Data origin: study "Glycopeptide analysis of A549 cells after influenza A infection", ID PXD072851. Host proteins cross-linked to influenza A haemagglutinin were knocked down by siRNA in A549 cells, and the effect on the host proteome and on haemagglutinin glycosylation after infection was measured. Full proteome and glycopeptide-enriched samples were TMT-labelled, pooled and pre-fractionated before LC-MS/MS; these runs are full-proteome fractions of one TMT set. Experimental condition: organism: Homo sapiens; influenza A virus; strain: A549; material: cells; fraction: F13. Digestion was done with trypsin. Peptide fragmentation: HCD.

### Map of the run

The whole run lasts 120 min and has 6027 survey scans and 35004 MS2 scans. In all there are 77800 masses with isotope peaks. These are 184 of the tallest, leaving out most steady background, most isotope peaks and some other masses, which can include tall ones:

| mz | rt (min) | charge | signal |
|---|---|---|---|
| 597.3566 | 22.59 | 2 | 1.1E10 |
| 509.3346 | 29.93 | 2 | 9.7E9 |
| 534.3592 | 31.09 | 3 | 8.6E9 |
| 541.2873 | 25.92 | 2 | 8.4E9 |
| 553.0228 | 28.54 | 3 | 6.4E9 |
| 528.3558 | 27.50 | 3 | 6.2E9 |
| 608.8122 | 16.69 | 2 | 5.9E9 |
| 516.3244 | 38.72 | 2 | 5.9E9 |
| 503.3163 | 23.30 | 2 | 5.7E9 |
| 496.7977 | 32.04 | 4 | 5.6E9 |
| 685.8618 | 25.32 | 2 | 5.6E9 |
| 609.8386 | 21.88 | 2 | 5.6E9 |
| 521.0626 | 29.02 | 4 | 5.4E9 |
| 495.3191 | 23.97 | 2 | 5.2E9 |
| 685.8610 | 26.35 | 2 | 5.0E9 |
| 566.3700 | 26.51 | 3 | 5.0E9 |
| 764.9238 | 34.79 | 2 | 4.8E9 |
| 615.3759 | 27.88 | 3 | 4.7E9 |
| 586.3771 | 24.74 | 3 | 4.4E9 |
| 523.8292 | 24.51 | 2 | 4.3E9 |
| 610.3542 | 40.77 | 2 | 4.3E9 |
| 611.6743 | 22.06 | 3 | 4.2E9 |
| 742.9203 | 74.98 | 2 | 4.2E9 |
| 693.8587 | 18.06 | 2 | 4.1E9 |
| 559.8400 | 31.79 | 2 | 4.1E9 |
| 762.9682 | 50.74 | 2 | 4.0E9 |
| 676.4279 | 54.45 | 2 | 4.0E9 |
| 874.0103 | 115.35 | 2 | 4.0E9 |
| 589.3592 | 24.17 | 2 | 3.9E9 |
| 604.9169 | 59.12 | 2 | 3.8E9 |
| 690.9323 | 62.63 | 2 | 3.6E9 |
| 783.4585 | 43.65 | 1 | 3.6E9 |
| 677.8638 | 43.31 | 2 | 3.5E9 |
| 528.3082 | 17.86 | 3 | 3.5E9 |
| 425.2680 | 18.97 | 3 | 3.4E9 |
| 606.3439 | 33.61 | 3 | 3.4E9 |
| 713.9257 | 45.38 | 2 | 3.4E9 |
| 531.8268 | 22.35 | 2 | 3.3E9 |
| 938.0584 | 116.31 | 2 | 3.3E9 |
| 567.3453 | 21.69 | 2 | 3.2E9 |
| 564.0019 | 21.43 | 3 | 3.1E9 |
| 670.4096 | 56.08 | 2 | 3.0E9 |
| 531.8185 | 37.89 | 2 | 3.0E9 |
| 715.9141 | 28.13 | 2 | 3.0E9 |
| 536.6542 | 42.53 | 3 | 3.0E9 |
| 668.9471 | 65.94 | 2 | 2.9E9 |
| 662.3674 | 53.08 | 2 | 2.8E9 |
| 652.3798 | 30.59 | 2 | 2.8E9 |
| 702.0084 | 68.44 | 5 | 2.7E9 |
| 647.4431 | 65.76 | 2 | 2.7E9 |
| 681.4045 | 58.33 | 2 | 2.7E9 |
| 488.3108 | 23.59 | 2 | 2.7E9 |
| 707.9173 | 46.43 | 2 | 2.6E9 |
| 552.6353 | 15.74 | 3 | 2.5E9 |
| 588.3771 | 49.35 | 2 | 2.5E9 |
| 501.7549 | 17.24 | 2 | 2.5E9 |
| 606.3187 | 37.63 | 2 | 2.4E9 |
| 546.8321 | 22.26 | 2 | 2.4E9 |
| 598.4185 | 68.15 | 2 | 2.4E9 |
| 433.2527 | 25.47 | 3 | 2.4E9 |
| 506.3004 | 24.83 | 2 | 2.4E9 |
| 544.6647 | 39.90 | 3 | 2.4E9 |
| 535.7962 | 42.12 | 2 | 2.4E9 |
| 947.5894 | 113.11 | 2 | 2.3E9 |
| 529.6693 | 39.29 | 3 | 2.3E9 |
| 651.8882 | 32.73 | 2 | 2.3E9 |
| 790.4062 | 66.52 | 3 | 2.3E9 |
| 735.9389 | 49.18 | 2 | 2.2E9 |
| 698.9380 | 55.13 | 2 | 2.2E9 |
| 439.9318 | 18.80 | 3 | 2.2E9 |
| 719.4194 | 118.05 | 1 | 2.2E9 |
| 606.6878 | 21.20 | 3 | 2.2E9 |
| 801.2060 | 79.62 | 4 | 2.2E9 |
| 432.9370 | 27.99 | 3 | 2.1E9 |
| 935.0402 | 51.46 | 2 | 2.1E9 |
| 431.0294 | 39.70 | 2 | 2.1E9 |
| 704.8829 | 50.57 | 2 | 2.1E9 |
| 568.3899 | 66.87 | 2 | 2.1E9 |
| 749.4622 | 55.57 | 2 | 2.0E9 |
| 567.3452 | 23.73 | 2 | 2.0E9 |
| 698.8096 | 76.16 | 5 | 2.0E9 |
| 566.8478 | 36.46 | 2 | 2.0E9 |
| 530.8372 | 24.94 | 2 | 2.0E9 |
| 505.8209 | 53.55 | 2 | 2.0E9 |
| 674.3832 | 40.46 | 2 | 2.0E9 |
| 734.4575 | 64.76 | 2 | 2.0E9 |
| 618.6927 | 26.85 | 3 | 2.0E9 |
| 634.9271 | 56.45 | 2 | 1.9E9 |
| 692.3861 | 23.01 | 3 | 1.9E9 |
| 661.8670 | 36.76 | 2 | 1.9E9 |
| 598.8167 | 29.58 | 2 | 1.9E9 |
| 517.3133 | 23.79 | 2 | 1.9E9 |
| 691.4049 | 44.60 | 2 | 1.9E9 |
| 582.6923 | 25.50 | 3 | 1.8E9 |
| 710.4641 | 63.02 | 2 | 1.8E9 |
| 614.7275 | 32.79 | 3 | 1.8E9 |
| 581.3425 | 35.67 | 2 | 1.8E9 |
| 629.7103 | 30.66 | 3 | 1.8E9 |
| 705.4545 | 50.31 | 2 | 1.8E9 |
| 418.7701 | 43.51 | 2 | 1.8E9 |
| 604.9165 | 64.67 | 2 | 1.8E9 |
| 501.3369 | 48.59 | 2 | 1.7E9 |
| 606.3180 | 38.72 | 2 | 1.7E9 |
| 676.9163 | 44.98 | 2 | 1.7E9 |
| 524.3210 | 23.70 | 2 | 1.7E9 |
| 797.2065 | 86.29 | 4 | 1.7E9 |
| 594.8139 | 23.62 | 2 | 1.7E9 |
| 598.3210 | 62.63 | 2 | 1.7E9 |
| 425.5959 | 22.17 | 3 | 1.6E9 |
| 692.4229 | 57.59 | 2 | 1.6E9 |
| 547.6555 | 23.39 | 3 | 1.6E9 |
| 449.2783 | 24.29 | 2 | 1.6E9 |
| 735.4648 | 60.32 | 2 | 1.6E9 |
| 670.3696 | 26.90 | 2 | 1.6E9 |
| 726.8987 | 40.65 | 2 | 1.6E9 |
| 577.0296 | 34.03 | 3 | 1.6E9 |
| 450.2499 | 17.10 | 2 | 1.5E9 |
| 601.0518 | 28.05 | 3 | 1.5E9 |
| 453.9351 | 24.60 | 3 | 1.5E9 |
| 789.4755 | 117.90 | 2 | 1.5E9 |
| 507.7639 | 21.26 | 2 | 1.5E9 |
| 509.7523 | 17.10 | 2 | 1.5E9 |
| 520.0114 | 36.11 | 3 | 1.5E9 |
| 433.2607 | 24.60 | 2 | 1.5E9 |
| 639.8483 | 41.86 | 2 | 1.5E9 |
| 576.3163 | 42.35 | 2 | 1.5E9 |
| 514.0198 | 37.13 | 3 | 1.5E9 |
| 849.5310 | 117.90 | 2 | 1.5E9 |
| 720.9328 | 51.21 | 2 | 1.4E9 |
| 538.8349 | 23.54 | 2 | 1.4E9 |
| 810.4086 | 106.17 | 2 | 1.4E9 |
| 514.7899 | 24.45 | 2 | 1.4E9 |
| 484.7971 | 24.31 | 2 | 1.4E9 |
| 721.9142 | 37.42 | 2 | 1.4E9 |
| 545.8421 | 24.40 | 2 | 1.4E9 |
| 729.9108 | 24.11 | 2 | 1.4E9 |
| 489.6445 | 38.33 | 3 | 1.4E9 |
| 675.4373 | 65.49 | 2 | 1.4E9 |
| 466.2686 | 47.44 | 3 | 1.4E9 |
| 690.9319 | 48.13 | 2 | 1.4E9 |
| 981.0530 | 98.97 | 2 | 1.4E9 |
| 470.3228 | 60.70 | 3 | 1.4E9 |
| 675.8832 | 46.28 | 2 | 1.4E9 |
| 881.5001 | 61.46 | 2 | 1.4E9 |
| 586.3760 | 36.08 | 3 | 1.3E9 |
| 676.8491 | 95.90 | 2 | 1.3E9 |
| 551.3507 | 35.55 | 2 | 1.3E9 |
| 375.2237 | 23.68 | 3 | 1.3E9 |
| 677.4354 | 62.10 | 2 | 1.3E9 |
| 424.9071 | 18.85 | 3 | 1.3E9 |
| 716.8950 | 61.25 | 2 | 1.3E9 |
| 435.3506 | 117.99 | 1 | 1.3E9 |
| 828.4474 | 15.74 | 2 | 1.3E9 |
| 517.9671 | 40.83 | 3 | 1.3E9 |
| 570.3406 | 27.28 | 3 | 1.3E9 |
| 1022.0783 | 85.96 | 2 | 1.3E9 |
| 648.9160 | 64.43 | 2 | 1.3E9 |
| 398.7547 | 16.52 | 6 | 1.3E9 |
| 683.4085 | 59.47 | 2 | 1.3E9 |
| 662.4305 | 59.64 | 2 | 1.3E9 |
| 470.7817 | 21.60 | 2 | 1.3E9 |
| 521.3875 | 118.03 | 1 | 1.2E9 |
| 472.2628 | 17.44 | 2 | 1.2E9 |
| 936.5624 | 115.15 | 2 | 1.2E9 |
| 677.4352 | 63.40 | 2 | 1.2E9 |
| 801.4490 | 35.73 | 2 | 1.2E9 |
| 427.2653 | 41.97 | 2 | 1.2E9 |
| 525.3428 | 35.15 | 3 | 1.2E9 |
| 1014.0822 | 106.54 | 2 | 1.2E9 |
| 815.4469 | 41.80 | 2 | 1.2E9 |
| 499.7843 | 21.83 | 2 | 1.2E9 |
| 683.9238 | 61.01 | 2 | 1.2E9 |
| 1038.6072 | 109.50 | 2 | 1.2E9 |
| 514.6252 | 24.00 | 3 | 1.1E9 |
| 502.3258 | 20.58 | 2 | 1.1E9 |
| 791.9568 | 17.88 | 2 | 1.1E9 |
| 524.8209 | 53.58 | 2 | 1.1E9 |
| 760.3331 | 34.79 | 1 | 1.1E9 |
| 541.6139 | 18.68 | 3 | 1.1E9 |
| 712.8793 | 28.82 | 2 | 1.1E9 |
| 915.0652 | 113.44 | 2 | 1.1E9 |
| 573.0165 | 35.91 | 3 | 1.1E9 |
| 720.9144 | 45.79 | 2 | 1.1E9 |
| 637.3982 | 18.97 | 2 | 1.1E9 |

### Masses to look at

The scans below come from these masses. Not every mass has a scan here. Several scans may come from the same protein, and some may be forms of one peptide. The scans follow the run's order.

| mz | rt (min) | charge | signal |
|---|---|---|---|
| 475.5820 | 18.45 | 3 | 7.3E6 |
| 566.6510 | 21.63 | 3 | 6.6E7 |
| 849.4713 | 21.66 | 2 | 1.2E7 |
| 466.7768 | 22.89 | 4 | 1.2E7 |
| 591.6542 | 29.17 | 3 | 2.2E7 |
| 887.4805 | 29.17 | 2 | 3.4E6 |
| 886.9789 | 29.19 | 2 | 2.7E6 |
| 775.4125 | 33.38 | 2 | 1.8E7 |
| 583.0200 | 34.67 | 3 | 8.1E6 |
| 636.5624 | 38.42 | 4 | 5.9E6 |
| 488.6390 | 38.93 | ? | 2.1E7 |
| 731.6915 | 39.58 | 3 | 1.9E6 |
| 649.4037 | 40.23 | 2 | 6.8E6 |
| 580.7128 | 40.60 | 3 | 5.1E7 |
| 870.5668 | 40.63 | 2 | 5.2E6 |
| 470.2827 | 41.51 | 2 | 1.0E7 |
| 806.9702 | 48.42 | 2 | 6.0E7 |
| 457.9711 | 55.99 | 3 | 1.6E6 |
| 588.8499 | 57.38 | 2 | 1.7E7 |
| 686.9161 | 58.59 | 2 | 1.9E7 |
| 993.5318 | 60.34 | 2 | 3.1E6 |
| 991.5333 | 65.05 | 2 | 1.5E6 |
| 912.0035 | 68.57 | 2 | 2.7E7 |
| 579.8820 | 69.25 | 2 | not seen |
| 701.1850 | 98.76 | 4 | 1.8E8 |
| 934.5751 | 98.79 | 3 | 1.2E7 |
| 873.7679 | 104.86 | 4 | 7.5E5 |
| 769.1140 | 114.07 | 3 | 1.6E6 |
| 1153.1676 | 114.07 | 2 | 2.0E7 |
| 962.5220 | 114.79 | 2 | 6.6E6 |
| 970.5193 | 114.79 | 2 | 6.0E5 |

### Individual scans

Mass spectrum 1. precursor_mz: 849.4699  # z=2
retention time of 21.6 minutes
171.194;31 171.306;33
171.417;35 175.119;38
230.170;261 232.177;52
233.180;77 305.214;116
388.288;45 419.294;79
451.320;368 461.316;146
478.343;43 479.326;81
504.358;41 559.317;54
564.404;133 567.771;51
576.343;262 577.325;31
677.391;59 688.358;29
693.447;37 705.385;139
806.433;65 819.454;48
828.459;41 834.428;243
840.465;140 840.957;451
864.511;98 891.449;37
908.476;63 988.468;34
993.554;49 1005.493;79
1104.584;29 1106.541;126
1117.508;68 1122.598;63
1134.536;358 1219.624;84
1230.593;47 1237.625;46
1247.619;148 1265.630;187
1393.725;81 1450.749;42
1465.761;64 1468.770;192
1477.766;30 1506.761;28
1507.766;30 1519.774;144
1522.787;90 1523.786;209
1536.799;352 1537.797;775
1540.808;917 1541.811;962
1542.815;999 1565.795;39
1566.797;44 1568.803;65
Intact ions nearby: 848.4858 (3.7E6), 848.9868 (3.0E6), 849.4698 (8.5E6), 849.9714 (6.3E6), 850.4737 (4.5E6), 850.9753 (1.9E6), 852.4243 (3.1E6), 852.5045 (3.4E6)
Suggested sequence: (+304.21)-RDEEGNEIK(+304.21), probability 99%
Protein: RNA polymerase-associated protein LEO1 (LEO1, Q8WVC0)
Matched peaks:
305.214	intact tag
451.320	y1
461.316	b1
559.317	b2-NH3
564.404	y2
567.771	b7(2+)
576.343	b2
677.391	a3
688.358	b3-NH3
693.447	y3
705.385	b3
806.433	a4
834.428	b4
840.465	p-H2O(2+)
840.957	p-NH3(2+)
864.511	y5
891.449	b5
988.468	b6-NH3
993.554	y6
1005.493	b6
1104.584	y7-H2O
1106.541	a7
1117.508	b7-NH3
1122.598	y7
1134.536	b7
1219.624	y8-H2O
1230.593	b8-NH3
1237.625	y8
1247.619	b8

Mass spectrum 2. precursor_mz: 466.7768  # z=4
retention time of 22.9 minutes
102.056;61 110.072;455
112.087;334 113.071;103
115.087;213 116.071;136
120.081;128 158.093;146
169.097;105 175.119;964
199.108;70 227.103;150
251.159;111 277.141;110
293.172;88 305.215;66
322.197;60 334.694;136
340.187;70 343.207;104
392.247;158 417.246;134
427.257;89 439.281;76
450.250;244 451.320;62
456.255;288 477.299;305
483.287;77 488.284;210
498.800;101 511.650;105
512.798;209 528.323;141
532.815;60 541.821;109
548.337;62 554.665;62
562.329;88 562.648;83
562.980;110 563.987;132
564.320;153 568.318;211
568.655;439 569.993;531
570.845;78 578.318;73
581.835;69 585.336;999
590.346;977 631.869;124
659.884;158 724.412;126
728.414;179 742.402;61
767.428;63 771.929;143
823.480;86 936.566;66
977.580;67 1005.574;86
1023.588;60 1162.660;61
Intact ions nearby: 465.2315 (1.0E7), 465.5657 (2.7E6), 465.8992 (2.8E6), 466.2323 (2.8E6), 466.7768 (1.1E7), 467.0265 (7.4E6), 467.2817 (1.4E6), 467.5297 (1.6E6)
Suggested sequence: (+304.21)-SHRPELVRPALER, probability 99%
Protein: Aldo-keto reductase family 1 member C1 (AKR1C1, Q04828) (or a close relative)
Matched peaks:
102.056	immonium E
110.072	immonium H
112.087	immonium R-NH3
158.093	y1-NH3
169.097	internal-PA
175.119	y1
199.108	internal-PE-CO
227.103	internal-PE
293.172	y5(2+)
305.215	intact tag
334.694	b3-NH3(2+)
340.187	internal-PEL
343.207	b3(2+)
392.247	b1
417.246	y3
427.257	b8(3+)
456.255	b5(2+)
477.299	y8(2+)
483.287	b10(3+)
488.284	y4
512.798	b6(2+)
532.815	y9-H2O(2+)
541.821	y9(2+)
562.329	b7(2+)
581.835	y10-NH3(2+)
585.336	y5
590.346	y10(2+)
631.869	b8-NH3(2+)
659.884	y11-NH3(2+)
724.412	y6-NH3
728.414	y12-NH3(2+)
823.480	y7-NH3
936.566	y8-NH3
1162.660	y10-NH3

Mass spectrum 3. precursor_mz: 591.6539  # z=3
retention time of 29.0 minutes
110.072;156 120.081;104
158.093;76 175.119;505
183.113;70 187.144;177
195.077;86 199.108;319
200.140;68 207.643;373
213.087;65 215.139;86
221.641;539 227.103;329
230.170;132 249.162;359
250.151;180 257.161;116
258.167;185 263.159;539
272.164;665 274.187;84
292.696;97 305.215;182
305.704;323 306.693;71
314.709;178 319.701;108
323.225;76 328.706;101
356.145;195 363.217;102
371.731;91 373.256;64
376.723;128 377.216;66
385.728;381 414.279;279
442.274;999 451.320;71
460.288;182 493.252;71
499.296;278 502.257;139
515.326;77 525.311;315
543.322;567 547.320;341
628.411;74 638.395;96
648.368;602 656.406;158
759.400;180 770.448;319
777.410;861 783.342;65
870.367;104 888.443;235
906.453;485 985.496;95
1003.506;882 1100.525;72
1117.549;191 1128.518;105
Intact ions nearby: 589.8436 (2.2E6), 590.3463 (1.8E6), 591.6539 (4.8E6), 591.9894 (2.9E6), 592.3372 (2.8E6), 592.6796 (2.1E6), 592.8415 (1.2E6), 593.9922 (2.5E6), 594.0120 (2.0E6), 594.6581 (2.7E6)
Suggested sequence: (+304.21)-HTLNPEETSSVVR, probability 99%
Protein: Nucleoporin NUP188 (NUP188, Q5SRE5)
Matched peaks:
110.072	immonium H
158.093	y1-NH3
175.119	y1
187.144	internal-TL-CO
199.108	internal-PE-CO
215.139	internal-TL
221.641	b1(2+)
227.103	internal-PE
257.161	y2-NH3
263.159	b2-H2O(2+)
272.164	b2(2+)
274.187	y2
305.215	intact tag
319.701	b3-H2O(2+)
328.706	b3(2+)
356.145	internal-PEE
373.256	y3
376.723	b4-H2O(2+)
377.216	b4-NH3(2+)
385.728	b4(2+)
414.279	a1
442.274	b1
460.288	y4
493.252	y9-H2O(2+)
502.257	y9(2+)
515.326	a2
525.311	b2-H2O
543.322	b2
547.320	y5
628.411	a3
638.395	b3-H2O
648.368	y6
656.406	b3
759.400	y7-H2O
770.448	b4
777.410	y7
888.443	y8-H2O
906.453	y8
985.496	y9-H2O
1003.506	y9
1100.525	y10-NH3
1117.549	y10

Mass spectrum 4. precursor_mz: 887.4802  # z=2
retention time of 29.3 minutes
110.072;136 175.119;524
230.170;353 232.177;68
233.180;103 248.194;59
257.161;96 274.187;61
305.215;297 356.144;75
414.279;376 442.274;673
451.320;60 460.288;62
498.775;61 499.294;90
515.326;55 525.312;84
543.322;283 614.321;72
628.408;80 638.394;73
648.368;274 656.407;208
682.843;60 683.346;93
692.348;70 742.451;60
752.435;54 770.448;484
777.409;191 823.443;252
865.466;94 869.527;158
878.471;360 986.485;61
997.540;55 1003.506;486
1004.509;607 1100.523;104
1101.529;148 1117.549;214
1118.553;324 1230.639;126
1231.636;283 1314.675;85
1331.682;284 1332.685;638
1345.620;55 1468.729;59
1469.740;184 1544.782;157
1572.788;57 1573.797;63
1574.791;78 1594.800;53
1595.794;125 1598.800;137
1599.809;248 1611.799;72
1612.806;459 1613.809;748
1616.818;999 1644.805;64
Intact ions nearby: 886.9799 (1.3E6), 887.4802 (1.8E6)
Suggested sequence: (+304.21)-HTLNPEETSSVVR isolated at M+1, probability 99%
Protein: Nucleoporin NUP188 (NUP188, Q5SRE5)
Matched peaks:
110.072	immonium H
175.119	y1
257.161	y2-NH3
274.187	y2
305.215	intact tag
356.144	internal-PEE
414.279	a1
442.274	b1
460.288	y4
498.775	b6(2+)
515.326	a2
525.312	b2-H2O
543.322	b2
628.408	a3
638.394	b3-H2O
648.368	y6
656.407	b3
742.451	a4
752.435	b4-H2O
770.448	b4
777.409	y7
878.471	p-NH3(2+)
986.485	y9-NH3
1003.506	y9
1004.509	y9 13C
1100.523	y10-NH3
1101.529	y10-NH3 13C
1117.549	y10
1118.553	y10 13C
1230.639	y11
1231.636	y11 13C
1331.682	y12
1332.685	y12 13C

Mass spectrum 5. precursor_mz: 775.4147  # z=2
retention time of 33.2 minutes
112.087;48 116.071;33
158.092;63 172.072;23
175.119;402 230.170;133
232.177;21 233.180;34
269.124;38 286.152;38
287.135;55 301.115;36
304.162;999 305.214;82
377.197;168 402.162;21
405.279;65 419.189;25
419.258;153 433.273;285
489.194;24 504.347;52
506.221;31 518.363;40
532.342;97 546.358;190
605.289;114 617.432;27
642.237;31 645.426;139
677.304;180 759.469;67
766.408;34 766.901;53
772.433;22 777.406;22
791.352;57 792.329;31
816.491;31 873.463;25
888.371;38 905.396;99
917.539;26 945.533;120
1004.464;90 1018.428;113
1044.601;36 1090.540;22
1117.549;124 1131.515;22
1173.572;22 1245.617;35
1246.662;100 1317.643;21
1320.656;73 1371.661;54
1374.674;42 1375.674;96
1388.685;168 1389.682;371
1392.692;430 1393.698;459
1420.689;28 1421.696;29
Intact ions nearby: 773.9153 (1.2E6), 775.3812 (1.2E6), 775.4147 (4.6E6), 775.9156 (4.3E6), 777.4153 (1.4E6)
Suggested sequence: (+304.21)-QLVNGEVSDER, probability 99%
Protein: Remodeling and spacing factor 1 (RSF1, Q96T23)
Matched peaks:
112.087	immonium R-NH3
158.092	y1-NH3
172.072	internal-NG
175.119	y1
286.152	y2-H2O
287.135	y2-NH3
301.115	internal-NGE
304.162	y2
305.214	intact tag
402.162	y3-NH3
405.279	a1
419.189	y3
433.273	b1
489.194	y4-NH3
506.221	y4
518.363	a2
546.358	b2
605.289	y5
617.432	a3
645.426	b3
759.469	b4
766.408	p-H2O(2+)
766.901	p-NH3(2+)
791.352	y7
816.491	b5
888.371	y8-NH3
905.396	y8
917.539	a6
945.533	b6
1004.464	y9
1044.601	b7
1117.549	y10
1246.662	b9
Another precursor seems to contribute: (+304.21)-NIPEDNADMAR (2+, m/z 775.38): y3 377.197, b2 532.342, y6 677.304, y7 792.329, b5 873.463, y9 1018.428, y10 1131.515, b8 1173.572

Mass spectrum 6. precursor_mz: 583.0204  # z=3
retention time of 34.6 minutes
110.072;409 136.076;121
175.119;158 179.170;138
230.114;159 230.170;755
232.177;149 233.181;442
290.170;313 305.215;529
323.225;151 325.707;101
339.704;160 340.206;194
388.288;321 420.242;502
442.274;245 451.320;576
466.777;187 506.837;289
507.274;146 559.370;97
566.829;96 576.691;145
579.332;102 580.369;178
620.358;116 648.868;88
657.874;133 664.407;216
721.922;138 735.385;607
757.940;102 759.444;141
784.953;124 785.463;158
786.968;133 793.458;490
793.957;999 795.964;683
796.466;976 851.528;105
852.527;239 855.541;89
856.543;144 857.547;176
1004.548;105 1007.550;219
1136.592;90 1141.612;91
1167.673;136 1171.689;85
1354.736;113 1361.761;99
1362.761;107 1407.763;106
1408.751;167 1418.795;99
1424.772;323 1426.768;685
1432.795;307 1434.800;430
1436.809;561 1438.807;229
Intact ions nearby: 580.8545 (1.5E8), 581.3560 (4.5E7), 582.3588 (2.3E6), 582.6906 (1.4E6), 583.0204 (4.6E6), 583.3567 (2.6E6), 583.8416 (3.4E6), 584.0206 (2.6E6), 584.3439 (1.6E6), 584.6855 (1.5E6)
Suggested sequence: (+304.21)-DSLDK(+304.21)EK(+304.21), probability 99%
Protein: Ceruloplasmin (CP, P00450)
Matched peaks:
305.215	intact tag
420.242	b1
451.320	y1
506.837	y3(2+)
507.274	b2
580.369	y2
620.358	b3
648.868	b6(2+)
664.407	y6(2+)
735.385	b4

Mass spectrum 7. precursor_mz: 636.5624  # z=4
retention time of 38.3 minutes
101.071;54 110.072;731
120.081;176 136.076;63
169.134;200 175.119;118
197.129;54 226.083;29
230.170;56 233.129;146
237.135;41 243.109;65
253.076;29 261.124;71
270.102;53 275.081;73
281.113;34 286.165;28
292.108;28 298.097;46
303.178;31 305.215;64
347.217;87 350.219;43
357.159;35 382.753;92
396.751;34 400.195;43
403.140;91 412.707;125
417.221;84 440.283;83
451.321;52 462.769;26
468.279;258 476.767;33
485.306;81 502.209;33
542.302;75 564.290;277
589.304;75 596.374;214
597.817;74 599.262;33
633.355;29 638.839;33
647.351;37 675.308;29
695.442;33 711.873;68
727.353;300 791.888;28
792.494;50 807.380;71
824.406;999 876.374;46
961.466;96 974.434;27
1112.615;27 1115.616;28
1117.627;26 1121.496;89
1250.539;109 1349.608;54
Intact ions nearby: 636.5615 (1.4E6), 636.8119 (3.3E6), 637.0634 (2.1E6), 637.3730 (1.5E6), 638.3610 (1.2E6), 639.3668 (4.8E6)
Suggested sequence: YK(+304.21)PVC(+57.02)NQVEC(+57.02)HPYFNQR, probability 99%
Protein: Aldo-keto reductase family 1 member C1 (AKR1C1, Q04828) (or a close relative)
Matched peaks:
101.071	immonium Q
110.072	immonium H
120.081	immonium F
136.076	immonium Y
169.134	internal-PV-CO
175.119	y1
197.129	internal-PV
233.129	internal-PY-CO
243.109	internal-NQ
261.124	internal-PY
270.102	internal-C(+57.02)H-CO
275.081	internal-C(+57.02)N
298.097	internal-C(+57.02)H
303.178	y2
305.215	intact tag
347.217	b3(2+)
357.159	internal-PVC(+57.02)
396.751	b4(2+)
400.195	y3-NH3
403.140	internal-C(+57.02)NQ
412.707	y6(2+)
417.221	y3
476.767	b5(2+)
502.209	internal-VC(+57.02)NQ
564.290	y4
589.304	b7-NH3(2+)
596.374	b2
597.817	b7(2+)
599.262	internal-PVC(+57.02)NQ
638.839	b8-NH3(2+)
647.351	b8(2+)
675.308	y10(2+)
711.873	b9(2+)
727.353	y5
791.888	b10(2+)
792.494	b4
807.380	y6-NH3
824.406	y6
876.374	y13(2+)
961.466	y7
974.434	y15(2+)
1121.496	y8
1250.539	y9
1349.608	y10

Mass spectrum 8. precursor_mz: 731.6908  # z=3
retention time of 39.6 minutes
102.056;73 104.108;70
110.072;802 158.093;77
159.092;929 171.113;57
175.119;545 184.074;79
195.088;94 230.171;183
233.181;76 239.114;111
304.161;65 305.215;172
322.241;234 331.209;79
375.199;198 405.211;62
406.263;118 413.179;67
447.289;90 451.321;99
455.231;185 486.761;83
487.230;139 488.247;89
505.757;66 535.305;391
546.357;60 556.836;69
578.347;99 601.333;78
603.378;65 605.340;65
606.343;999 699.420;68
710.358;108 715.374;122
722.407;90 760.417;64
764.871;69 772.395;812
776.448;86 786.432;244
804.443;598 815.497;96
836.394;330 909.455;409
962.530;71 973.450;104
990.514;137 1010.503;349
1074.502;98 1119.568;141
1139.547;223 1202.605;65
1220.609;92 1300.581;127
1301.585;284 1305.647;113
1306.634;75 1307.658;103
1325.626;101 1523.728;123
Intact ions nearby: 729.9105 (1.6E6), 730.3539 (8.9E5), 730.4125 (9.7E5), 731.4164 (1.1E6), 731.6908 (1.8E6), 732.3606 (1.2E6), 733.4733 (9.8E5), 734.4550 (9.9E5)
Suggested sequence: (+304.21)-TEAPTWETHGNLM(+15.99)TER, probability 99%
Protein: Nucleoporin NUP188 (NUP188, Q5SRE5)
Matched peaks:
102.056	immonium E
110.072	immonium H
158.093	y1-NH3
159.092	immonium W
175.119	y1
195.088	internal-HG
239.114	internal-TH
304.161	y2
305.215	intact tag
405.211	y3
406.263	b1
455.231	y8-CH4SO(2+)
487.230	y8(2+)
488.247	y4-CH4SO
535.305	b2
578.347	a3
601.333	y5-CH4SO
606.343	b3
710.358	p-CH4SO(3+)
715.374	y6-CH4SO
764.871	b11(2+)
772.395	y7-CH4SO
776.448	a5
786.432	b5-H2O
804.443	b5
836.394	y7
909.455	y8-CH4SO
962.530	a6
973.450	y8
990.514	b6
1010.503	y9-CH4SO
1074.502	y9
1119.568	b7
1139.547	y10-CH4SO
1202.605	b8-H2O
1220.609	b8
1325.626	y11-CH4SO
1523.728	y13-CH4SO

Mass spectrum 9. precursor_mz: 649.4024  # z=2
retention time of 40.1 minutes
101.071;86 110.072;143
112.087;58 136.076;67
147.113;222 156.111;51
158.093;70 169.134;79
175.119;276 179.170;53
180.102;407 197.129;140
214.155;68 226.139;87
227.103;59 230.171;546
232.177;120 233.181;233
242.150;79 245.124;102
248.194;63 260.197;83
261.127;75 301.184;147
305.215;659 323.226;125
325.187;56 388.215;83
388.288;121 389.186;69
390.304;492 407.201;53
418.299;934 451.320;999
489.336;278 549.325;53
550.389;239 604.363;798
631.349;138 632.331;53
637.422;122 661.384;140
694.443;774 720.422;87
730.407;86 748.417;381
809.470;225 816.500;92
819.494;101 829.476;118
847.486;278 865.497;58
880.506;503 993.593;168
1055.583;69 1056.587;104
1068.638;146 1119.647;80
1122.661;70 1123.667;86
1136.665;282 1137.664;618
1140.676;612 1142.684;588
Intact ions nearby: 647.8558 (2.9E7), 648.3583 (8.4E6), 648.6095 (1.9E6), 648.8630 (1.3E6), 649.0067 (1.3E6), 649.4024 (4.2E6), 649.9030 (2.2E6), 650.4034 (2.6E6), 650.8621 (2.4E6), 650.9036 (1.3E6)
Suggested sequence: (+304.21)-IADGSVK(+304.21), probability 99%
Protein: Aldo-keto reductase family 1 member C1 (AKR1C1, Q04828) (or a close relative)
Matched peaks:
305.215	intact tag
390.304	a1
418.299	b1
451.320	y1
489.336	b2
550.389	y2
604.363	b3
637.422	y3
661.384	b4
694.443	y4
720.422	a5
730.407	b5-H2O
748.417	b5
809.470	y5
819.494	a6
829.476	b6-H2O
847.486	b6
880.506	y6

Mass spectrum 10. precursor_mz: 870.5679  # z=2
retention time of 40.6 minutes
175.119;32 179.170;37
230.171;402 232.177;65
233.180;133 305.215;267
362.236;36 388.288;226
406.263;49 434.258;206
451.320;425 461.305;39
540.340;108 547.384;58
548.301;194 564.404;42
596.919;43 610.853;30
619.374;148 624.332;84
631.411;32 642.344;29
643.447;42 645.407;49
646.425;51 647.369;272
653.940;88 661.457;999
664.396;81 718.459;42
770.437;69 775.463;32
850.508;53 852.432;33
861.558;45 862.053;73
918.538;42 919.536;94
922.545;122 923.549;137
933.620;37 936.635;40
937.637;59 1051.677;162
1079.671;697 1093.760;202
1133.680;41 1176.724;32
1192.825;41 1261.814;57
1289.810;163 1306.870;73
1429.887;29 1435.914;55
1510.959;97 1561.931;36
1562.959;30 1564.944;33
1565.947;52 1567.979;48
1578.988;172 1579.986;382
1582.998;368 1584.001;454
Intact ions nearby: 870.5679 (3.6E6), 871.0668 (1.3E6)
Suggested sequence: (+304.21)-ENVK(+304.21)PIK(+304.21), probability 99%
Protein: Remodeling and spacing factor 1 (RSF1, Q96T23)
Matched peaks:
305.215	intact tag
406.263	a1
434.258	b1
451.320	y1
540.340	b4(2+)
547.384	y4(2+)
548.301	b2
564.404	y2
596.919	y5(2+)
619.374	a3
643.447	y3-H2O
645.407	b6(2+)
646.425	internal-NVK(+304.21)
647.369	b3
653.940	y6(2+)
661.457	y3
861.558	p-H2O(2+)
862.053	p-NH3(2+)
1051.677	a4
1079.671	b4
1093.760	y4
1176.724	b5
1192.825	y5
1261.814	a6
1289.810	b6
1306.870	y6

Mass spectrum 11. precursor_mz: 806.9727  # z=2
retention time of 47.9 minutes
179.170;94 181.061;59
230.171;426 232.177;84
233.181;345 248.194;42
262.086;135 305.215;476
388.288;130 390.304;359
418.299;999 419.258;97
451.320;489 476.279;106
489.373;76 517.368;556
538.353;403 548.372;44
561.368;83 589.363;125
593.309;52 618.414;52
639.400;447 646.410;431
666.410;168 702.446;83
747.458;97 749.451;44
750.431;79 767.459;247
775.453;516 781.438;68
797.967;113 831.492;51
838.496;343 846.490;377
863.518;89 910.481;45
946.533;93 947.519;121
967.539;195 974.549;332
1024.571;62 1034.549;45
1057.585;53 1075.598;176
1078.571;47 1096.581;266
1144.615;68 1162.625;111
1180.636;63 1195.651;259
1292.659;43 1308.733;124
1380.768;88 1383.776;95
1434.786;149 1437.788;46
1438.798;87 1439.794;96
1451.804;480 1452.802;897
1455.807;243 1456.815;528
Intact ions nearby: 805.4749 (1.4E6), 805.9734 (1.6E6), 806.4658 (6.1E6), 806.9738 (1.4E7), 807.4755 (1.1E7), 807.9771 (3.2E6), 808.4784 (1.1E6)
Suggested sequence: (+304.21)-LVEEAQTSK(+304.21), probability 99%
Protein: Copper-transporting ATPase 1 (ATP7A, Q04656)
Matched peaks:
305.215	intact tag
390.304	a1
418.299	b1
451.320	y1
489.373	a2
517.368	b2
538.353	y2
618.414	a3
639.400	y3
646.410	b3
747.458	a4
749.451	y4-H2O
750.431	y4-NH3
767.459	y4
775.453	b4
797.967	p-H2O(2+)
838.496	y5
846.490	b5
967.539	y6
974.549	b6
1057.585	b7-H2O
1075.598	b7
1078.571	y7-H2O
1096.581	y7
1144.615	b8-H2O
1162.625	b8
1195.651	y8
Another precursor seems to contribute: (+304.21)-NGILEDSQK(+304.21) (2+, m/z 806.46): b2 476.279, b3 589.363, y3 666.410, b4 702.446, y4 781.438, b5 831.492, y5 910.481

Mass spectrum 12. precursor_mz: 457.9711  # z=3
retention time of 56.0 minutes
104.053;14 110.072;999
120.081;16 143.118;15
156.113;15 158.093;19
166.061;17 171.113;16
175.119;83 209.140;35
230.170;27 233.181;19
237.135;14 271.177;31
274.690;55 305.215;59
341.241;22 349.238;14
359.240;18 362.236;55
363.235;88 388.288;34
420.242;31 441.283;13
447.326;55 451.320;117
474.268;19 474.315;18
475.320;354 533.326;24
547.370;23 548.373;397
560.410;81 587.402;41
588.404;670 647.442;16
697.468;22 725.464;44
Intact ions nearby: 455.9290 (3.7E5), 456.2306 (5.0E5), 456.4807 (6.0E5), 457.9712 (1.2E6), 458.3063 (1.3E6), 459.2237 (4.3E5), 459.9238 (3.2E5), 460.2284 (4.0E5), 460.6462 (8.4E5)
Suggested sequence: (+304.21)-GLIHVPK(+304.21), probability 98%
Protein: Toll-like receptor 1 (TLR1, Q15399) (or a close relative)
Matched peaks:
110.072	immonium H
209.140	internal-HV-CO
237.135	internal-HV
274.690	y2(2+)
305.215	intact tag
362.236	b1
363.235	b4(2+)
447.326	a2
451.320	y1
475.320	b2
548.373	y2
560.410	a3
588.404	b3
647.442	y3
697.468	a4
725.464	b4

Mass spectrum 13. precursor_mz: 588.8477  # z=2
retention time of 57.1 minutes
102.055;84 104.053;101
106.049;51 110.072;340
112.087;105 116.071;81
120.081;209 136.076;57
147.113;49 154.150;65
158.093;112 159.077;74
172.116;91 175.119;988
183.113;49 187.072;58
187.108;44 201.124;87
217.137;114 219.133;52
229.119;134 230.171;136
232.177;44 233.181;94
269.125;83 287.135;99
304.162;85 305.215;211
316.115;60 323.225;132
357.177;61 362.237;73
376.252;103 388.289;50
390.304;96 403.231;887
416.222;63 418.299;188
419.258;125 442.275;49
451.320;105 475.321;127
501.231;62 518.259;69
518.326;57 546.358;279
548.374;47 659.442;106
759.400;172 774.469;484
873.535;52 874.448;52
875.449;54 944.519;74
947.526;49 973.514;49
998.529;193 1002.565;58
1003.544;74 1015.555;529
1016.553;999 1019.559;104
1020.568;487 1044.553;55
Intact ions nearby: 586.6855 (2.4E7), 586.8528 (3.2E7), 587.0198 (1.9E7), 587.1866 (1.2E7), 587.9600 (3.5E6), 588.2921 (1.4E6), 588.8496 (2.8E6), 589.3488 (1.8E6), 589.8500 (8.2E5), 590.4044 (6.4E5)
Suggested sequence: (+304.21)-LGAIDVER, probability 99%
Protein: Copper-transporting ATPase 1 (ATP7A, Q04656)
Matched peaks:
102.055	immonium E
112.087	immonium R-NH3
158.093	y1-NH3
175.119	y1
287.135	y2-NH3
304.162	y2
305.215	intact tag
357.177	internal-GAID
390.304	a1
403.231	y3
418.299	b1
475.321	b2
501.231	y4-NH3
518.259	y4
546.358	b3
659.442	b4
759.400	y7
774.469	b5
873.535	b6

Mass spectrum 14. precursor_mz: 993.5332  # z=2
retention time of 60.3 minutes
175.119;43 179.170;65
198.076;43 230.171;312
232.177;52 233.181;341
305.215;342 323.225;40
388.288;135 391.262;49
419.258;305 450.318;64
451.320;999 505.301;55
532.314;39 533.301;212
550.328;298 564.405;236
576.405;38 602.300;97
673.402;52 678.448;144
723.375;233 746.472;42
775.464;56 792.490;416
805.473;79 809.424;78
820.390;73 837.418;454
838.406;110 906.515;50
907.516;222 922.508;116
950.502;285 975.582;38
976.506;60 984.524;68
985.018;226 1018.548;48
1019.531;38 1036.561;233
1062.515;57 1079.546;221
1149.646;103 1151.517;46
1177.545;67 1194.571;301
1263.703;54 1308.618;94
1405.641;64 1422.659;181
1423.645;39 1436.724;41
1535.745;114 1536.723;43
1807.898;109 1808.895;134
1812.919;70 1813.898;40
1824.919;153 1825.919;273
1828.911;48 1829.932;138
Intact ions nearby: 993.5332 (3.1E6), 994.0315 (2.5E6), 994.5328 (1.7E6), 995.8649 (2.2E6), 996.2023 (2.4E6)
Suggested sequence: (+304.21)-NNW(+3.99)NIEDNNIK(+304.21), probability 90%
Protein: Copper-transporting ATPase 1 (ATP7A, Q04656)
Matched peaks:
305.215	intact tag
391.262	a1
419.258	b1
451.320	y1
505.301	a2
533.301	b2
564.405	y2
678.448	y3
723.375	b3
775.464	y4-NH3
792.490	y4
809.424	a4
820.390	b4-NH3
837.418	b4
907.516	y5
922.508	a5
950.502	b5
984.524	p-H2O(2+)
985.018	p-NH3(2+)
1018.548	y6-H2O
1019.531	y6-NH3
1036.561	y6
1062.515	b6-NH3
1079.546	b6
1149.646	y7
1177.545	b7-NH3
1194.571	b7
1308.618	b8
1405.641	b9-NH3
1422.659	b9
1436.724	y9-NH3
1535.745	b10

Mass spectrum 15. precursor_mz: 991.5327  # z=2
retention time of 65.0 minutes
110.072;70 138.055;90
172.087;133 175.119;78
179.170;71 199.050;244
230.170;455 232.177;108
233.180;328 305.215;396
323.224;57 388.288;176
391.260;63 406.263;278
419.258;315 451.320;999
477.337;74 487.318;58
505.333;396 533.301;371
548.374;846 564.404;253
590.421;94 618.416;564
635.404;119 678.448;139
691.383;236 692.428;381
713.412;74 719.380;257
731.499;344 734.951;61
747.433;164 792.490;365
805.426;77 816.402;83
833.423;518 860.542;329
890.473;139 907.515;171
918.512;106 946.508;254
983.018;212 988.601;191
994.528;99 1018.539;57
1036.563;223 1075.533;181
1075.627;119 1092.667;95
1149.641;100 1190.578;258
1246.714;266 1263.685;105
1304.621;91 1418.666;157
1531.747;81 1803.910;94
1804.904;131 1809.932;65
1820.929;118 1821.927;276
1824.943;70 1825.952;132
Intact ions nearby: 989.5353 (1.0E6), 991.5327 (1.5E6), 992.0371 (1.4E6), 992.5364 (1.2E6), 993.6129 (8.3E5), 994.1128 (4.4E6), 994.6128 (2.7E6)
Compared with scan 14, this peptide measures about 4.00 Da lighter. Recurring here: scan 14's b2, y1, y2, y3, y4, y5, y6 and y7. Shifted by that mass: that scan's b3 to 719.380, b4 to 833.423, b5 to 946.508, b7 to 1190.578, b8 to 1304.621.
Suggested sequence: (+304.21)-NNWNIEDNNIK(+304.21), probability 99%
Protein: Copper-transporting ATPase 1 (ATP7A, Q04656)
Matched peaks:
305.215	intact tag
391.260	a1
419.258	b1
451.320	y1
533.301	b2
564.404	y2
678.448	y3
691.383	a3
719.380	b3
792.490	y4
805.426	a4
816.402	b4-NH3
833.423	b4
907.515	y5
918.512	a5
946.508	b5
983.018	p-NH3(2+)
1036.563	y6
1149.641	y7
1190.578	b7
1263.685	y8
1304.621	b8
1418.666	b9
1531.747	b10

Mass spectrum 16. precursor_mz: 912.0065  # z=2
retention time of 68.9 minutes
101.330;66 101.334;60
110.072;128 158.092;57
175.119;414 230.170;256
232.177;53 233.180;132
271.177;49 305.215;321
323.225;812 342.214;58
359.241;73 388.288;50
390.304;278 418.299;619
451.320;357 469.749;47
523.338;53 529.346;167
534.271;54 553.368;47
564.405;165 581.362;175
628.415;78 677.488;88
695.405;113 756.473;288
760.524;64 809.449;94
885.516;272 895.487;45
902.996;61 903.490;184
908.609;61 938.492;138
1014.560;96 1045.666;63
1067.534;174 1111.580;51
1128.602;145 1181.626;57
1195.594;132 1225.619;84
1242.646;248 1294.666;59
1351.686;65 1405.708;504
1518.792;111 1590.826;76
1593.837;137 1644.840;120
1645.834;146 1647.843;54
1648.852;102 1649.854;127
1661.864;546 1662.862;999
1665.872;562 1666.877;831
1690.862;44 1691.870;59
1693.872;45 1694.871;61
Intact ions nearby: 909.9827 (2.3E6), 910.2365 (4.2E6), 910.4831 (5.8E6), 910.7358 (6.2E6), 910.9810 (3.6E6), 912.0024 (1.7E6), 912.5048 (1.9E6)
Suggested sequence: (+304.21)-LYNNEEQVGLAIR, probability 99%
Protein: Aldo-keto reductase family 1 member C1 (AKR1C1, Q04828) (or a close relative)
Matched peaks:
158.092	y1-NH3
175.119	y1
271.177	y2-NH3
305.215	intact tag
342.214	y3-NH3
359.241	y3
390.304	a1
418.299	b1
529.346	y5
553.368	a2
581.362	b2
628.415	y6
695.405	b3
756.473	y7
809.449	b4
885.516	y8
902.996	p-H2O(2+)
903.490	p-NH3(2+)
938.492	b5
1014.560	y9
1067.534	b6
1111.580	y10-NH3
1128.602	y10
1195.594	b7
1225.619	y11-NH3
1242.646	y11
1294.666	b8
1351.686	b9
1405.708	y12

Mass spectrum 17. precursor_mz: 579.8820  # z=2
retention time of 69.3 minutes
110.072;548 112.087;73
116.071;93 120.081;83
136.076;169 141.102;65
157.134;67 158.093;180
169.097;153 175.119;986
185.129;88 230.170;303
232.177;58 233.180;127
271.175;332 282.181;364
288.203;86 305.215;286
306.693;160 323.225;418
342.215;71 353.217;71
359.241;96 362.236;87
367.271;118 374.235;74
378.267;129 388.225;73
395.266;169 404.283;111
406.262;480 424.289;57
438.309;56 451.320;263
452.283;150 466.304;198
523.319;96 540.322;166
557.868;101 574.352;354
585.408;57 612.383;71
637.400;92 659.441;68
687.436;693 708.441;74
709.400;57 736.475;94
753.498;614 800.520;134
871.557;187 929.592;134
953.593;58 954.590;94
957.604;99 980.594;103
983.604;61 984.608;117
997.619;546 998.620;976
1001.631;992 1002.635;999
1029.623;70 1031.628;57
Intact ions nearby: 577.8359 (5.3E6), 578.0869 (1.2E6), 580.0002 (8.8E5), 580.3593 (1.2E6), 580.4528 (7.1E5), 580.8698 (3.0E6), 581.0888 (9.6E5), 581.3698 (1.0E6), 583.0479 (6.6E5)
Suggested sequence: (+304.21)-TPALIALR, probability 99%
Protein: Aldo-keto reductase family 1 member C1 (AKR1C1, Q04828) (or a close relative)
Matched peaks:
112.087	immonium R-NH3
158.093	y1-NH3
175.119	y1
271.175	y2-NH3
282.181	internal-PAL
288.203	y2
305.215	intact tag
342.215	y3-NH3
359.241	y3
378.267	a1
395.266	internal-PALI
406.262	b1
466.304	internal-PALIA
574.352	b3
585.408	y5
659.441	a4
687.436	b4
736.475	y7-NH3
753.498	y7
800.520	b5
871.557	b6

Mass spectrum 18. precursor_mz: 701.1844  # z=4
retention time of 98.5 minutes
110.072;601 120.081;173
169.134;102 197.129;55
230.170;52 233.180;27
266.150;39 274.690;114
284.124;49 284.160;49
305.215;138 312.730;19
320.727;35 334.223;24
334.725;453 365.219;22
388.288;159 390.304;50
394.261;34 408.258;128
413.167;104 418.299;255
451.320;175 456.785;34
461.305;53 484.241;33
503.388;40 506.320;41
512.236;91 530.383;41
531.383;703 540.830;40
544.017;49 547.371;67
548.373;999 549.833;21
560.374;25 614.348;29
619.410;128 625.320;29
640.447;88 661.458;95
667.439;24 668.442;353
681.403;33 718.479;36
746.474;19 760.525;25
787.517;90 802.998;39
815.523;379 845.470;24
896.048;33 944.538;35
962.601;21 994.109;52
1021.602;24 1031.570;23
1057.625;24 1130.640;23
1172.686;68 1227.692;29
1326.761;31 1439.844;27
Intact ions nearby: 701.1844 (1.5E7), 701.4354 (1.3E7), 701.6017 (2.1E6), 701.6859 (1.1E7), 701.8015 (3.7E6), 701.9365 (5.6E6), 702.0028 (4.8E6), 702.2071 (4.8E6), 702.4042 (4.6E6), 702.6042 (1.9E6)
Suggested sequence: (+304.21)-LIHFPVSVK(+304.21)PGEEVIPK(+304.21), probability 99%
Protein: Aldo-keto reductase family 1 member C1 (AKR1C1, Q04828) (or a close relative)
Matched peaks:
110.072	immonium H
120.081	immonium F
169.134	internal-PV-CO
197.129	internal-PV
266.150	internal-PVS-H2O
274.690	y2(2+)
284.124	internal-PGE
284.160	internal-PVS
305.215	intact tag
334.725	b3(2+)
390.304	a1
408.258	b4(2+)
413.167	internal-PGEE
418.299	b1
451.320	y1
456.785	b5(2+)
503.388	a2
506.320	b6(2+)
512.236	internal-PGEEV
531.383	b2
540.830	b7-H2O(2+)
544.017	b9(3+)
548.373	y2
549.833	b7(2+)
619.410	internal-SVK(+304.21)
625.320	internal-PGEEVI
640.447	a3
661.458	y3
668.442	b3
681.403	b13(3+)
718.479	internal-VSVK(+304.21)
760.525	y4
802.998	y9(2+)
896.048	y11(2+)
994.109	y13(2+)
1021.602	b13(2+)
1057.625	y7-H2O
1172.686	y8

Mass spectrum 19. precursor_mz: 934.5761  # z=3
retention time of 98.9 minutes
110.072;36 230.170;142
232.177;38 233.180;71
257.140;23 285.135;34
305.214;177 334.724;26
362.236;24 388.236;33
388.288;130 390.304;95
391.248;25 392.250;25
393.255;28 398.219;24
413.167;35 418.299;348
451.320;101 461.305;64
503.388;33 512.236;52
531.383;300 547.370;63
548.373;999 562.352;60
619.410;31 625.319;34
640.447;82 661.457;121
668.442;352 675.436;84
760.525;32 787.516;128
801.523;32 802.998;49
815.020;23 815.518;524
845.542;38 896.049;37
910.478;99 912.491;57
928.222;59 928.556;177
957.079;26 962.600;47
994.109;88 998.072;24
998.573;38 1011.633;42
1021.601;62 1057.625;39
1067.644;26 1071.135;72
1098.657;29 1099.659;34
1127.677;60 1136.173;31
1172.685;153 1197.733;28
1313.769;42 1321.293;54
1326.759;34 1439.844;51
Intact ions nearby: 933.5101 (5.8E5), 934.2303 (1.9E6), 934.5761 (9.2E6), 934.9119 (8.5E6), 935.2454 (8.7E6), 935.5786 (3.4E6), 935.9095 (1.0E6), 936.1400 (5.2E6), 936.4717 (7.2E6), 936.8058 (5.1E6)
Same neutral mass as scan 18, at another charge and at about the same time. Shared peaks include scan 18's y1, y2, y3, y4, y8, y9(2+), y11(2+) and y13(2+).
Suggested sequence: (+304.21)-LIHFPVSVK(+304.21)PGEEVIPK(+304.21), probability 99%
Protein: Aldo-keto reductase family 1 member C1 (AKR1C1, Q04828) (or a close relative)
Matched peaks:
110.072	immonium H
257.140	internal-HF-CO
285.135	internal-HF
305.214	intact tag
334.724	b3(2+)
390.304	a1
398.219	internal-IHF
413.167	internal-PGEE
418.299	b1
451.320	y1
503.388	a2
512.236	internal-PGEEV
531.383	b2
548.373	y2
619.410	internal-SVK(+304.21)
625.319	internal-PGEEVI
640.447	a3
661.457	y3
668.442	b3
760.525	y4
787.516	a4
802.998	y9(2+)
815.518	b4
896.049	y11(2+)
957.079	b12(2+)
994.109	y13(2+)
1011.633	b6
1021.601	b13(2+)
1057.625	y7-H2O
1067.644	y14(2+)
1071.135	b14(2+)
1098.657	b7
1099.659	b7 13C
1127.677	b15(2+)
1136.173	y15(2+)
1172.685	y8
1197.733	b8

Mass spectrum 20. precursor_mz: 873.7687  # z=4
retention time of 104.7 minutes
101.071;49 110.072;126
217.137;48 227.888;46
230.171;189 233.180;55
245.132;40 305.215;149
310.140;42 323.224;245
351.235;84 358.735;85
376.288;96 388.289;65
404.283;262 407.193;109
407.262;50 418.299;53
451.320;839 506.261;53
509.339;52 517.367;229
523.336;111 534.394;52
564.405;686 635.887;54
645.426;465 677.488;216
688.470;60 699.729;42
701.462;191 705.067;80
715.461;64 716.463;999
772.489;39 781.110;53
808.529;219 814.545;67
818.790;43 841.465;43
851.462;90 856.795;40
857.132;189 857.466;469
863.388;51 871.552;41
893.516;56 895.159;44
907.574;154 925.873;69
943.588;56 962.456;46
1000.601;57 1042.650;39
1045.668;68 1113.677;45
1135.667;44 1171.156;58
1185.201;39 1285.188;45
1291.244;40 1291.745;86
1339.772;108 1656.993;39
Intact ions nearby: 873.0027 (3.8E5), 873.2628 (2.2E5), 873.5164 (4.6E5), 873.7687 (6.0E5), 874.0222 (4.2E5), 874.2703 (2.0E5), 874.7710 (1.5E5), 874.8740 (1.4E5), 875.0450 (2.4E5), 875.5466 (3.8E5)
Suggested sequence: (+304.21)-VLQAPPPDVGNGEVPK(+304.21)ELVELHLK(+304.21) isolated at M+1, probability 99%
Protein: Remodeling and spacing factor 1 (RSF1, Q96T23)
Matched peaks:
101.071	immonium Q
110.072	immonium H
305.215	intact tag
310.140	internal-PPD
351.235	y3(2+)
376.288	a1
404.283	b1
407.193	internal-PPPD
451.320	y1
506.261	internal-PPPDV
517.367	b2
564.405	y2
645.426	b3
688.470	a4
701.462	y3
716.463	b4
772.489	internal-PK(+304.21)EL
814.545	y4
871.552	internal-PK(+304.21)ELV
893.516	y19(3+)
907.574	y10(2+)
925.873	y20(3+)
943.588	y5
1000.601	internal-PK(+304.21)ELVE
1042.650	y6
1135.667	y15(2+)
1185.201	y16(2+)
1291.244	y18(2+)
1291.745	y18(2+) 13C
1339.772	y19(2+)

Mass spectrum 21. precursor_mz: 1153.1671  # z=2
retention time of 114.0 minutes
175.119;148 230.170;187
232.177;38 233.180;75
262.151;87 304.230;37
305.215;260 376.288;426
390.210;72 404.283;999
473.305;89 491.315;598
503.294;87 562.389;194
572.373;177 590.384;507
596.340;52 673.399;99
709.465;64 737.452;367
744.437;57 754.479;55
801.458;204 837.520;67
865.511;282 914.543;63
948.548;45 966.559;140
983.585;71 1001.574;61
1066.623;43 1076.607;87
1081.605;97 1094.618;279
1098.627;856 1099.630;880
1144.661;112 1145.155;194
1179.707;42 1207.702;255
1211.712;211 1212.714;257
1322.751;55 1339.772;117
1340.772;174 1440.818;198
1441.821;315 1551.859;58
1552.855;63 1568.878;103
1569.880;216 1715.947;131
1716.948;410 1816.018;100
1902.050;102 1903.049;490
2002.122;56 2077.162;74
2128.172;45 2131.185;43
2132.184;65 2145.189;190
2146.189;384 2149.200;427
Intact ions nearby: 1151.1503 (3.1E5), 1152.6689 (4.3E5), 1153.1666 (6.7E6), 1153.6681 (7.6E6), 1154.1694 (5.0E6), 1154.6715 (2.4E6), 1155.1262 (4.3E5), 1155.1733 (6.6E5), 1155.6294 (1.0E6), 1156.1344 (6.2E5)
Suggested sequence: (+304.21)-VSVFQTQLPSLGAGLLQSR, probability 99%
Protein: Protein transport protein Sec24B (SEC24B, O95487)
Matched peaks:
175.119	y1
262.151	y2
305.215	intact tag
376.288	a1
390.210	y3
404.283	b1
473.305	b2-H2O
491.315	b2
503.294	y4
562.389	a3
572.373	b3-H2O
590.384	b3
673.399	y6
737.452	b4
744.437	y7
801.458	y8
837.520	a5
865.511	b5
914.543	y9
948.548	b6-H2O
966.559	b6
1001.574	y10
1066.623	a7
1076.607	b7-H2O
1081.605	y11-NH3
1094.618	b7
1098.627	y11
1099.630	y11 13C
1144.661	p-NH3(2+)
1145.155	p-NH3(2+) 13C
1179.707	a8
1207.702	b8
1211.712	y12
1212.714	y12 13C
1322.751	y13-NH3
1339.772	y13
1340.772	y13 13C
1440.818	y14
1441.821	y14 13C
1551.859	y15-NH3
1552.855	y15-NH3 13C
1568.878	y15
1715.947	y16
1902.050	y18

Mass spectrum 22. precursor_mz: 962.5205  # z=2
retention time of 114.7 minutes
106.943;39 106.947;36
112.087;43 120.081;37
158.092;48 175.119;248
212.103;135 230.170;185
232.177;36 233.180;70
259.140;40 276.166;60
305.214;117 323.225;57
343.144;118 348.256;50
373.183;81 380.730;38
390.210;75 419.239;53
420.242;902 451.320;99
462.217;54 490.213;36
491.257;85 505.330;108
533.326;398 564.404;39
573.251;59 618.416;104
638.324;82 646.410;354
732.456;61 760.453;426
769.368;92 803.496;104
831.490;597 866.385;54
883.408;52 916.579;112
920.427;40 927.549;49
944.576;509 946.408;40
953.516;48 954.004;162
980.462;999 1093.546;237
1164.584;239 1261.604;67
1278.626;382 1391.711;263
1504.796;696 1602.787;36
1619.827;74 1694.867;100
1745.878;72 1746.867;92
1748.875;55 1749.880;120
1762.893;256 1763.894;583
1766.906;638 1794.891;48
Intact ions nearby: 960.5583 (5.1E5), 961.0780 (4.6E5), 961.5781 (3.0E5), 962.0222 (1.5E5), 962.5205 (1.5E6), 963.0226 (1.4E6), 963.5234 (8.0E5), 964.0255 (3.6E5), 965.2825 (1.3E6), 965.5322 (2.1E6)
Suggested sequence: (+304.21)-DLLNALPNMFTNTR, probability 99%
Protein: Protein transport protein Sec24B (SEC24B, O95487)
Matched peaks:
112.087	immonium R-NH3
120.081	immonium F
158.092	y1-NH3
175.119	y1
212.103	internal-PN
259.140	y2-NH3
276.166	y2
305.214	intact tag
343.144	internal-PNM
373.183	y3-NH3
390.210	y3
420.242	b1
490.213	internal-PNMF
491.257	y4
505.330	a2
533.326	b2
618.416	a3
638.324	y5
646.410	b3
732.456	a4
760.453	b4
769.368	y6
803.496	a5
831.490	b5
866.385	y7-NH3
883.408	y7
916.579	a6
927.549	b6-NH3
944.576	b6
953.516	p-H2O(2+)
954.004	p-NH3(2+)
980.462	y8
1093.546	y9
1164.584	y10
1261.604	y11-NH3
1278.626	y11
1391.711	y12
1504.796	y13

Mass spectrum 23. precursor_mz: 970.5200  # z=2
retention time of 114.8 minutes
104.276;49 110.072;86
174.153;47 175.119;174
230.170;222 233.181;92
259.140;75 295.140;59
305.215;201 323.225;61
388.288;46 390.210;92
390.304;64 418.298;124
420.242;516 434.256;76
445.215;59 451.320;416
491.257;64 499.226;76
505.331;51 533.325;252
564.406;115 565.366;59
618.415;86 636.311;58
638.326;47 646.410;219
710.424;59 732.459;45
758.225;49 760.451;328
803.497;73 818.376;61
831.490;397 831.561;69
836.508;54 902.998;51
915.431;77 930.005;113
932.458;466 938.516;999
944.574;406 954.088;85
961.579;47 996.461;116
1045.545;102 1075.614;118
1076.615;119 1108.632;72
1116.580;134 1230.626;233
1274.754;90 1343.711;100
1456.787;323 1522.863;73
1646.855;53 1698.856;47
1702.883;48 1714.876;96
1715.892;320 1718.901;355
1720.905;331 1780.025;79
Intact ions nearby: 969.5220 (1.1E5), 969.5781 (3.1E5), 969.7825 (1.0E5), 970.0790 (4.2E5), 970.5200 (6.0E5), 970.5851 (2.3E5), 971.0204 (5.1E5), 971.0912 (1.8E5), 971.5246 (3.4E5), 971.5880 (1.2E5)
Relative to scan 22, this peptide measures about 16.00 Da heavier. Recurring here: that scan's b3, b4, b5, b6, y1, y3, y4 and y5. Moved by the same mass: that scan's y8 to 996.461.
Suggested sequence: (+304.21)-DLLNALPNM(+15.99)FTNTR, probability 99%
Protein: Protein transport protein Sec24B (SEC24B, O95487)
Matched peaks:
175.119	y1
259.140	y2-NH3
305.215	intact tag
390.210	y3
420.242	b1
491.257	y4
505.331	a2
533.325	b2
618.415	a3
638.326	y5
646.410	b3
732.459	a4
760.451	b4
803.497	a5
831.490	b5
932.458	y8-CH4SO
938.516	p-CH4SO(2+)
944.574	b6
996.461	y8
1045.545	y9-CH4SO
1116.580	y10-CH4SO
1230.626	y11-CH4SO
1343.711	y12-CH4SO
1456.787	y13-CH4SO
1646.855	b12-H2O

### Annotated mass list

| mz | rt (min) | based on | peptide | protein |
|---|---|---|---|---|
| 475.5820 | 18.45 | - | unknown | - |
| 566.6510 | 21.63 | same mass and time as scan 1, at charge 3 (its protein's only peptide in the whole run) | (+304.21)-RDEEGNEIK(+304.21) | LEO1 (rests on one peptide) |
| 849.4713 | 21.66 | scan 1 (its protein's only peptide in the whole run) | (+304.21)-RDEEGNEIK(+304.21) | LEO1 (rests on one peptide) |
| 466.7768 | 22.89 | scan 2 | (+304.21)-SHRPELVRPALER | AKR1C1 (or a close relative) |
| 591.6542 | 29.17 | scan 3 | (+304.21)-HTLNPEETSSVVR | NUP188 |
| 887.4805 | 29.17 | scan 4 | (+304.21)-HTLNPEETSSVVR isolated at M+1 | NUP188 |
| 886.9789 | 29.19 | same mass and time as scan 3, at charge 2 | (+304.21)-HTLNPEETSSVVR | NUP188 |
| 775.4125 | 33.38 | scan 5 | (+304.21)-QLVNGEVSDER | RSF1 |
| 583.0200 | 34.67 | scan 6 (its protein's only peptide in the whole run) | (+304.21)-DSLDK(+304.21)EK(+304.21) | CP (rests on one peptide) |
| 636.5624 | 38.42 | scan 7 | YK(+304.21)PVC(+57.02)NQVEC(+57.02)HPYFNQR | AKR1C1 (or a close relative) |
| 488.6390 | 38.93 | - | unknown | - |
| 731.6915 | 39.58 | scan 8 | (+304.21)-TEAPTWETHGNLM(+15.99)TER | NUP188 |
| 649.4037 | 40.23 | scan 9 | (+304.21)-IADGSVK(+304.21) | AKR1C1 (or a close relative) |
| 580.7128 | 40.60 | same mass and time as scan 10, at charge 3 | (+304.21)-ENVK(+304.21)PIK(+304.21) | RSF1 |
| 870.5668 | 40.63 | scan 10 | (+304.21)-ENVK(+304.21)PIK(+304.21) | RSF1 |
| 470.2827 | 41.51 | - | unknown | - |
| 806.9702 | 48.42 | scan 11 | (+304.21)-LVEEAQTSK(+304.21) | ATP7A |
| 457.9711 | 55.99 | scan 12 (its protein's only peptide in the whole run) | (+304.21)-GLIHVPK(+304.21) | TLR1 (or a close relative) (rests on one peptide) |
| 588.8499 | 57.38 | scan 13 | (+304.21)-LGAIDVER | ATP7A |
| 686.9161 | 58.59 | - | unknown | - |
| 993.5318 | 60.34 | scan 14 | (+304.21)-NNW(+3.99)NIEDNNIK(+304.21) | ATP7A |
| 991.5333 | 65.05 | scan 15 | (+304.21)-NNWNIEDNNIK(+304.21) | ATP7A |
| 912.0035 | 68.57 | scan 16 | (+304.21)-LYNNEEQVGLAIR | AKR1C1 (or a close relative) |
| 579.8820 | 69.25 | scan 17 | (+304.21)-TPALIALR | AKR1C1 (or a close relative) |
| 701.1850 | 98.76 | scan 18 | (+304.21)-LIHFPVSVK(+304.21)PGEEVIPK(+304.21) | AKR1C1 (or a close relative) |
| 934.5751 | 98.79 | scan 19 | (+304.21)-LIHFPVSVK(+304.21)PGEEVIPK(+304.21) | AKR1C1 (or a close relative) |
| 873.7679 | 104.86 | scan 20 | (+304.21)-VLQAPPPDVGNGEVPK(+304.21)ELVELHLK(+304.21) isolated at M+1 | RSF1 |
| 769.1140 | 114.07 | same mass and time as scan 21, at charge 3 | (+304.21)-VSVFQTQLPSLGAGLLQSR | SEC24B |
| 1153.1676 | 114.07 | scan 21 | (+304.21)-VSVFQTQLPSLGAGLLQSR | SEC24B |
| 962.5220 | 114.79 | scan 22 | (+304.21)-DLLNALPNMFTNTR | SEC24B |
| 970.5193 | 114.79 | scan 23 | (+304.21)-DLLNALPNM(+15.99)FTNTR | SEC24B |

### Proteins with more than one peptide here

- Scans 2, 7, 9, 16, 17, 18 and 19: 6 peptides of Aldo-keto reductase family 1 member C1 (AKR1C1, Q04828). These scans cover residues 54-66, 69-75, 89-101, 115-131, 184-200 and 251-258 of its 323 residues. Each could also come from a close relative.
- Scans 3, 4 and 8: 2 peptides of Nucleoporin NUP188 (NUP188, Q5SRE5). These scans cover residues 183-198 and 331-343 of its 1749 residues.
- Scans 5, 10 and 20: 3 peptides of Remodeling and spacing factor 1 (RSF1, Q96T23). These scans cover residues 50-73, 317-323 and 440-450 of its 1441 residues.
- Scans 11, 13, 14 and 15: 3 peptides of Copper-transporting ATPase 1 (ATP7A, Q04656). These scans cover residues 247-254, 919-927 and 1133-1143 of its 1500 residues.
- Scans 21, 22 and 23: 2 peptides of Protein transport protein Sec24B (SEC24B, O95487). These scans cover residues 771-784 and 808-826 of its 1268 residues.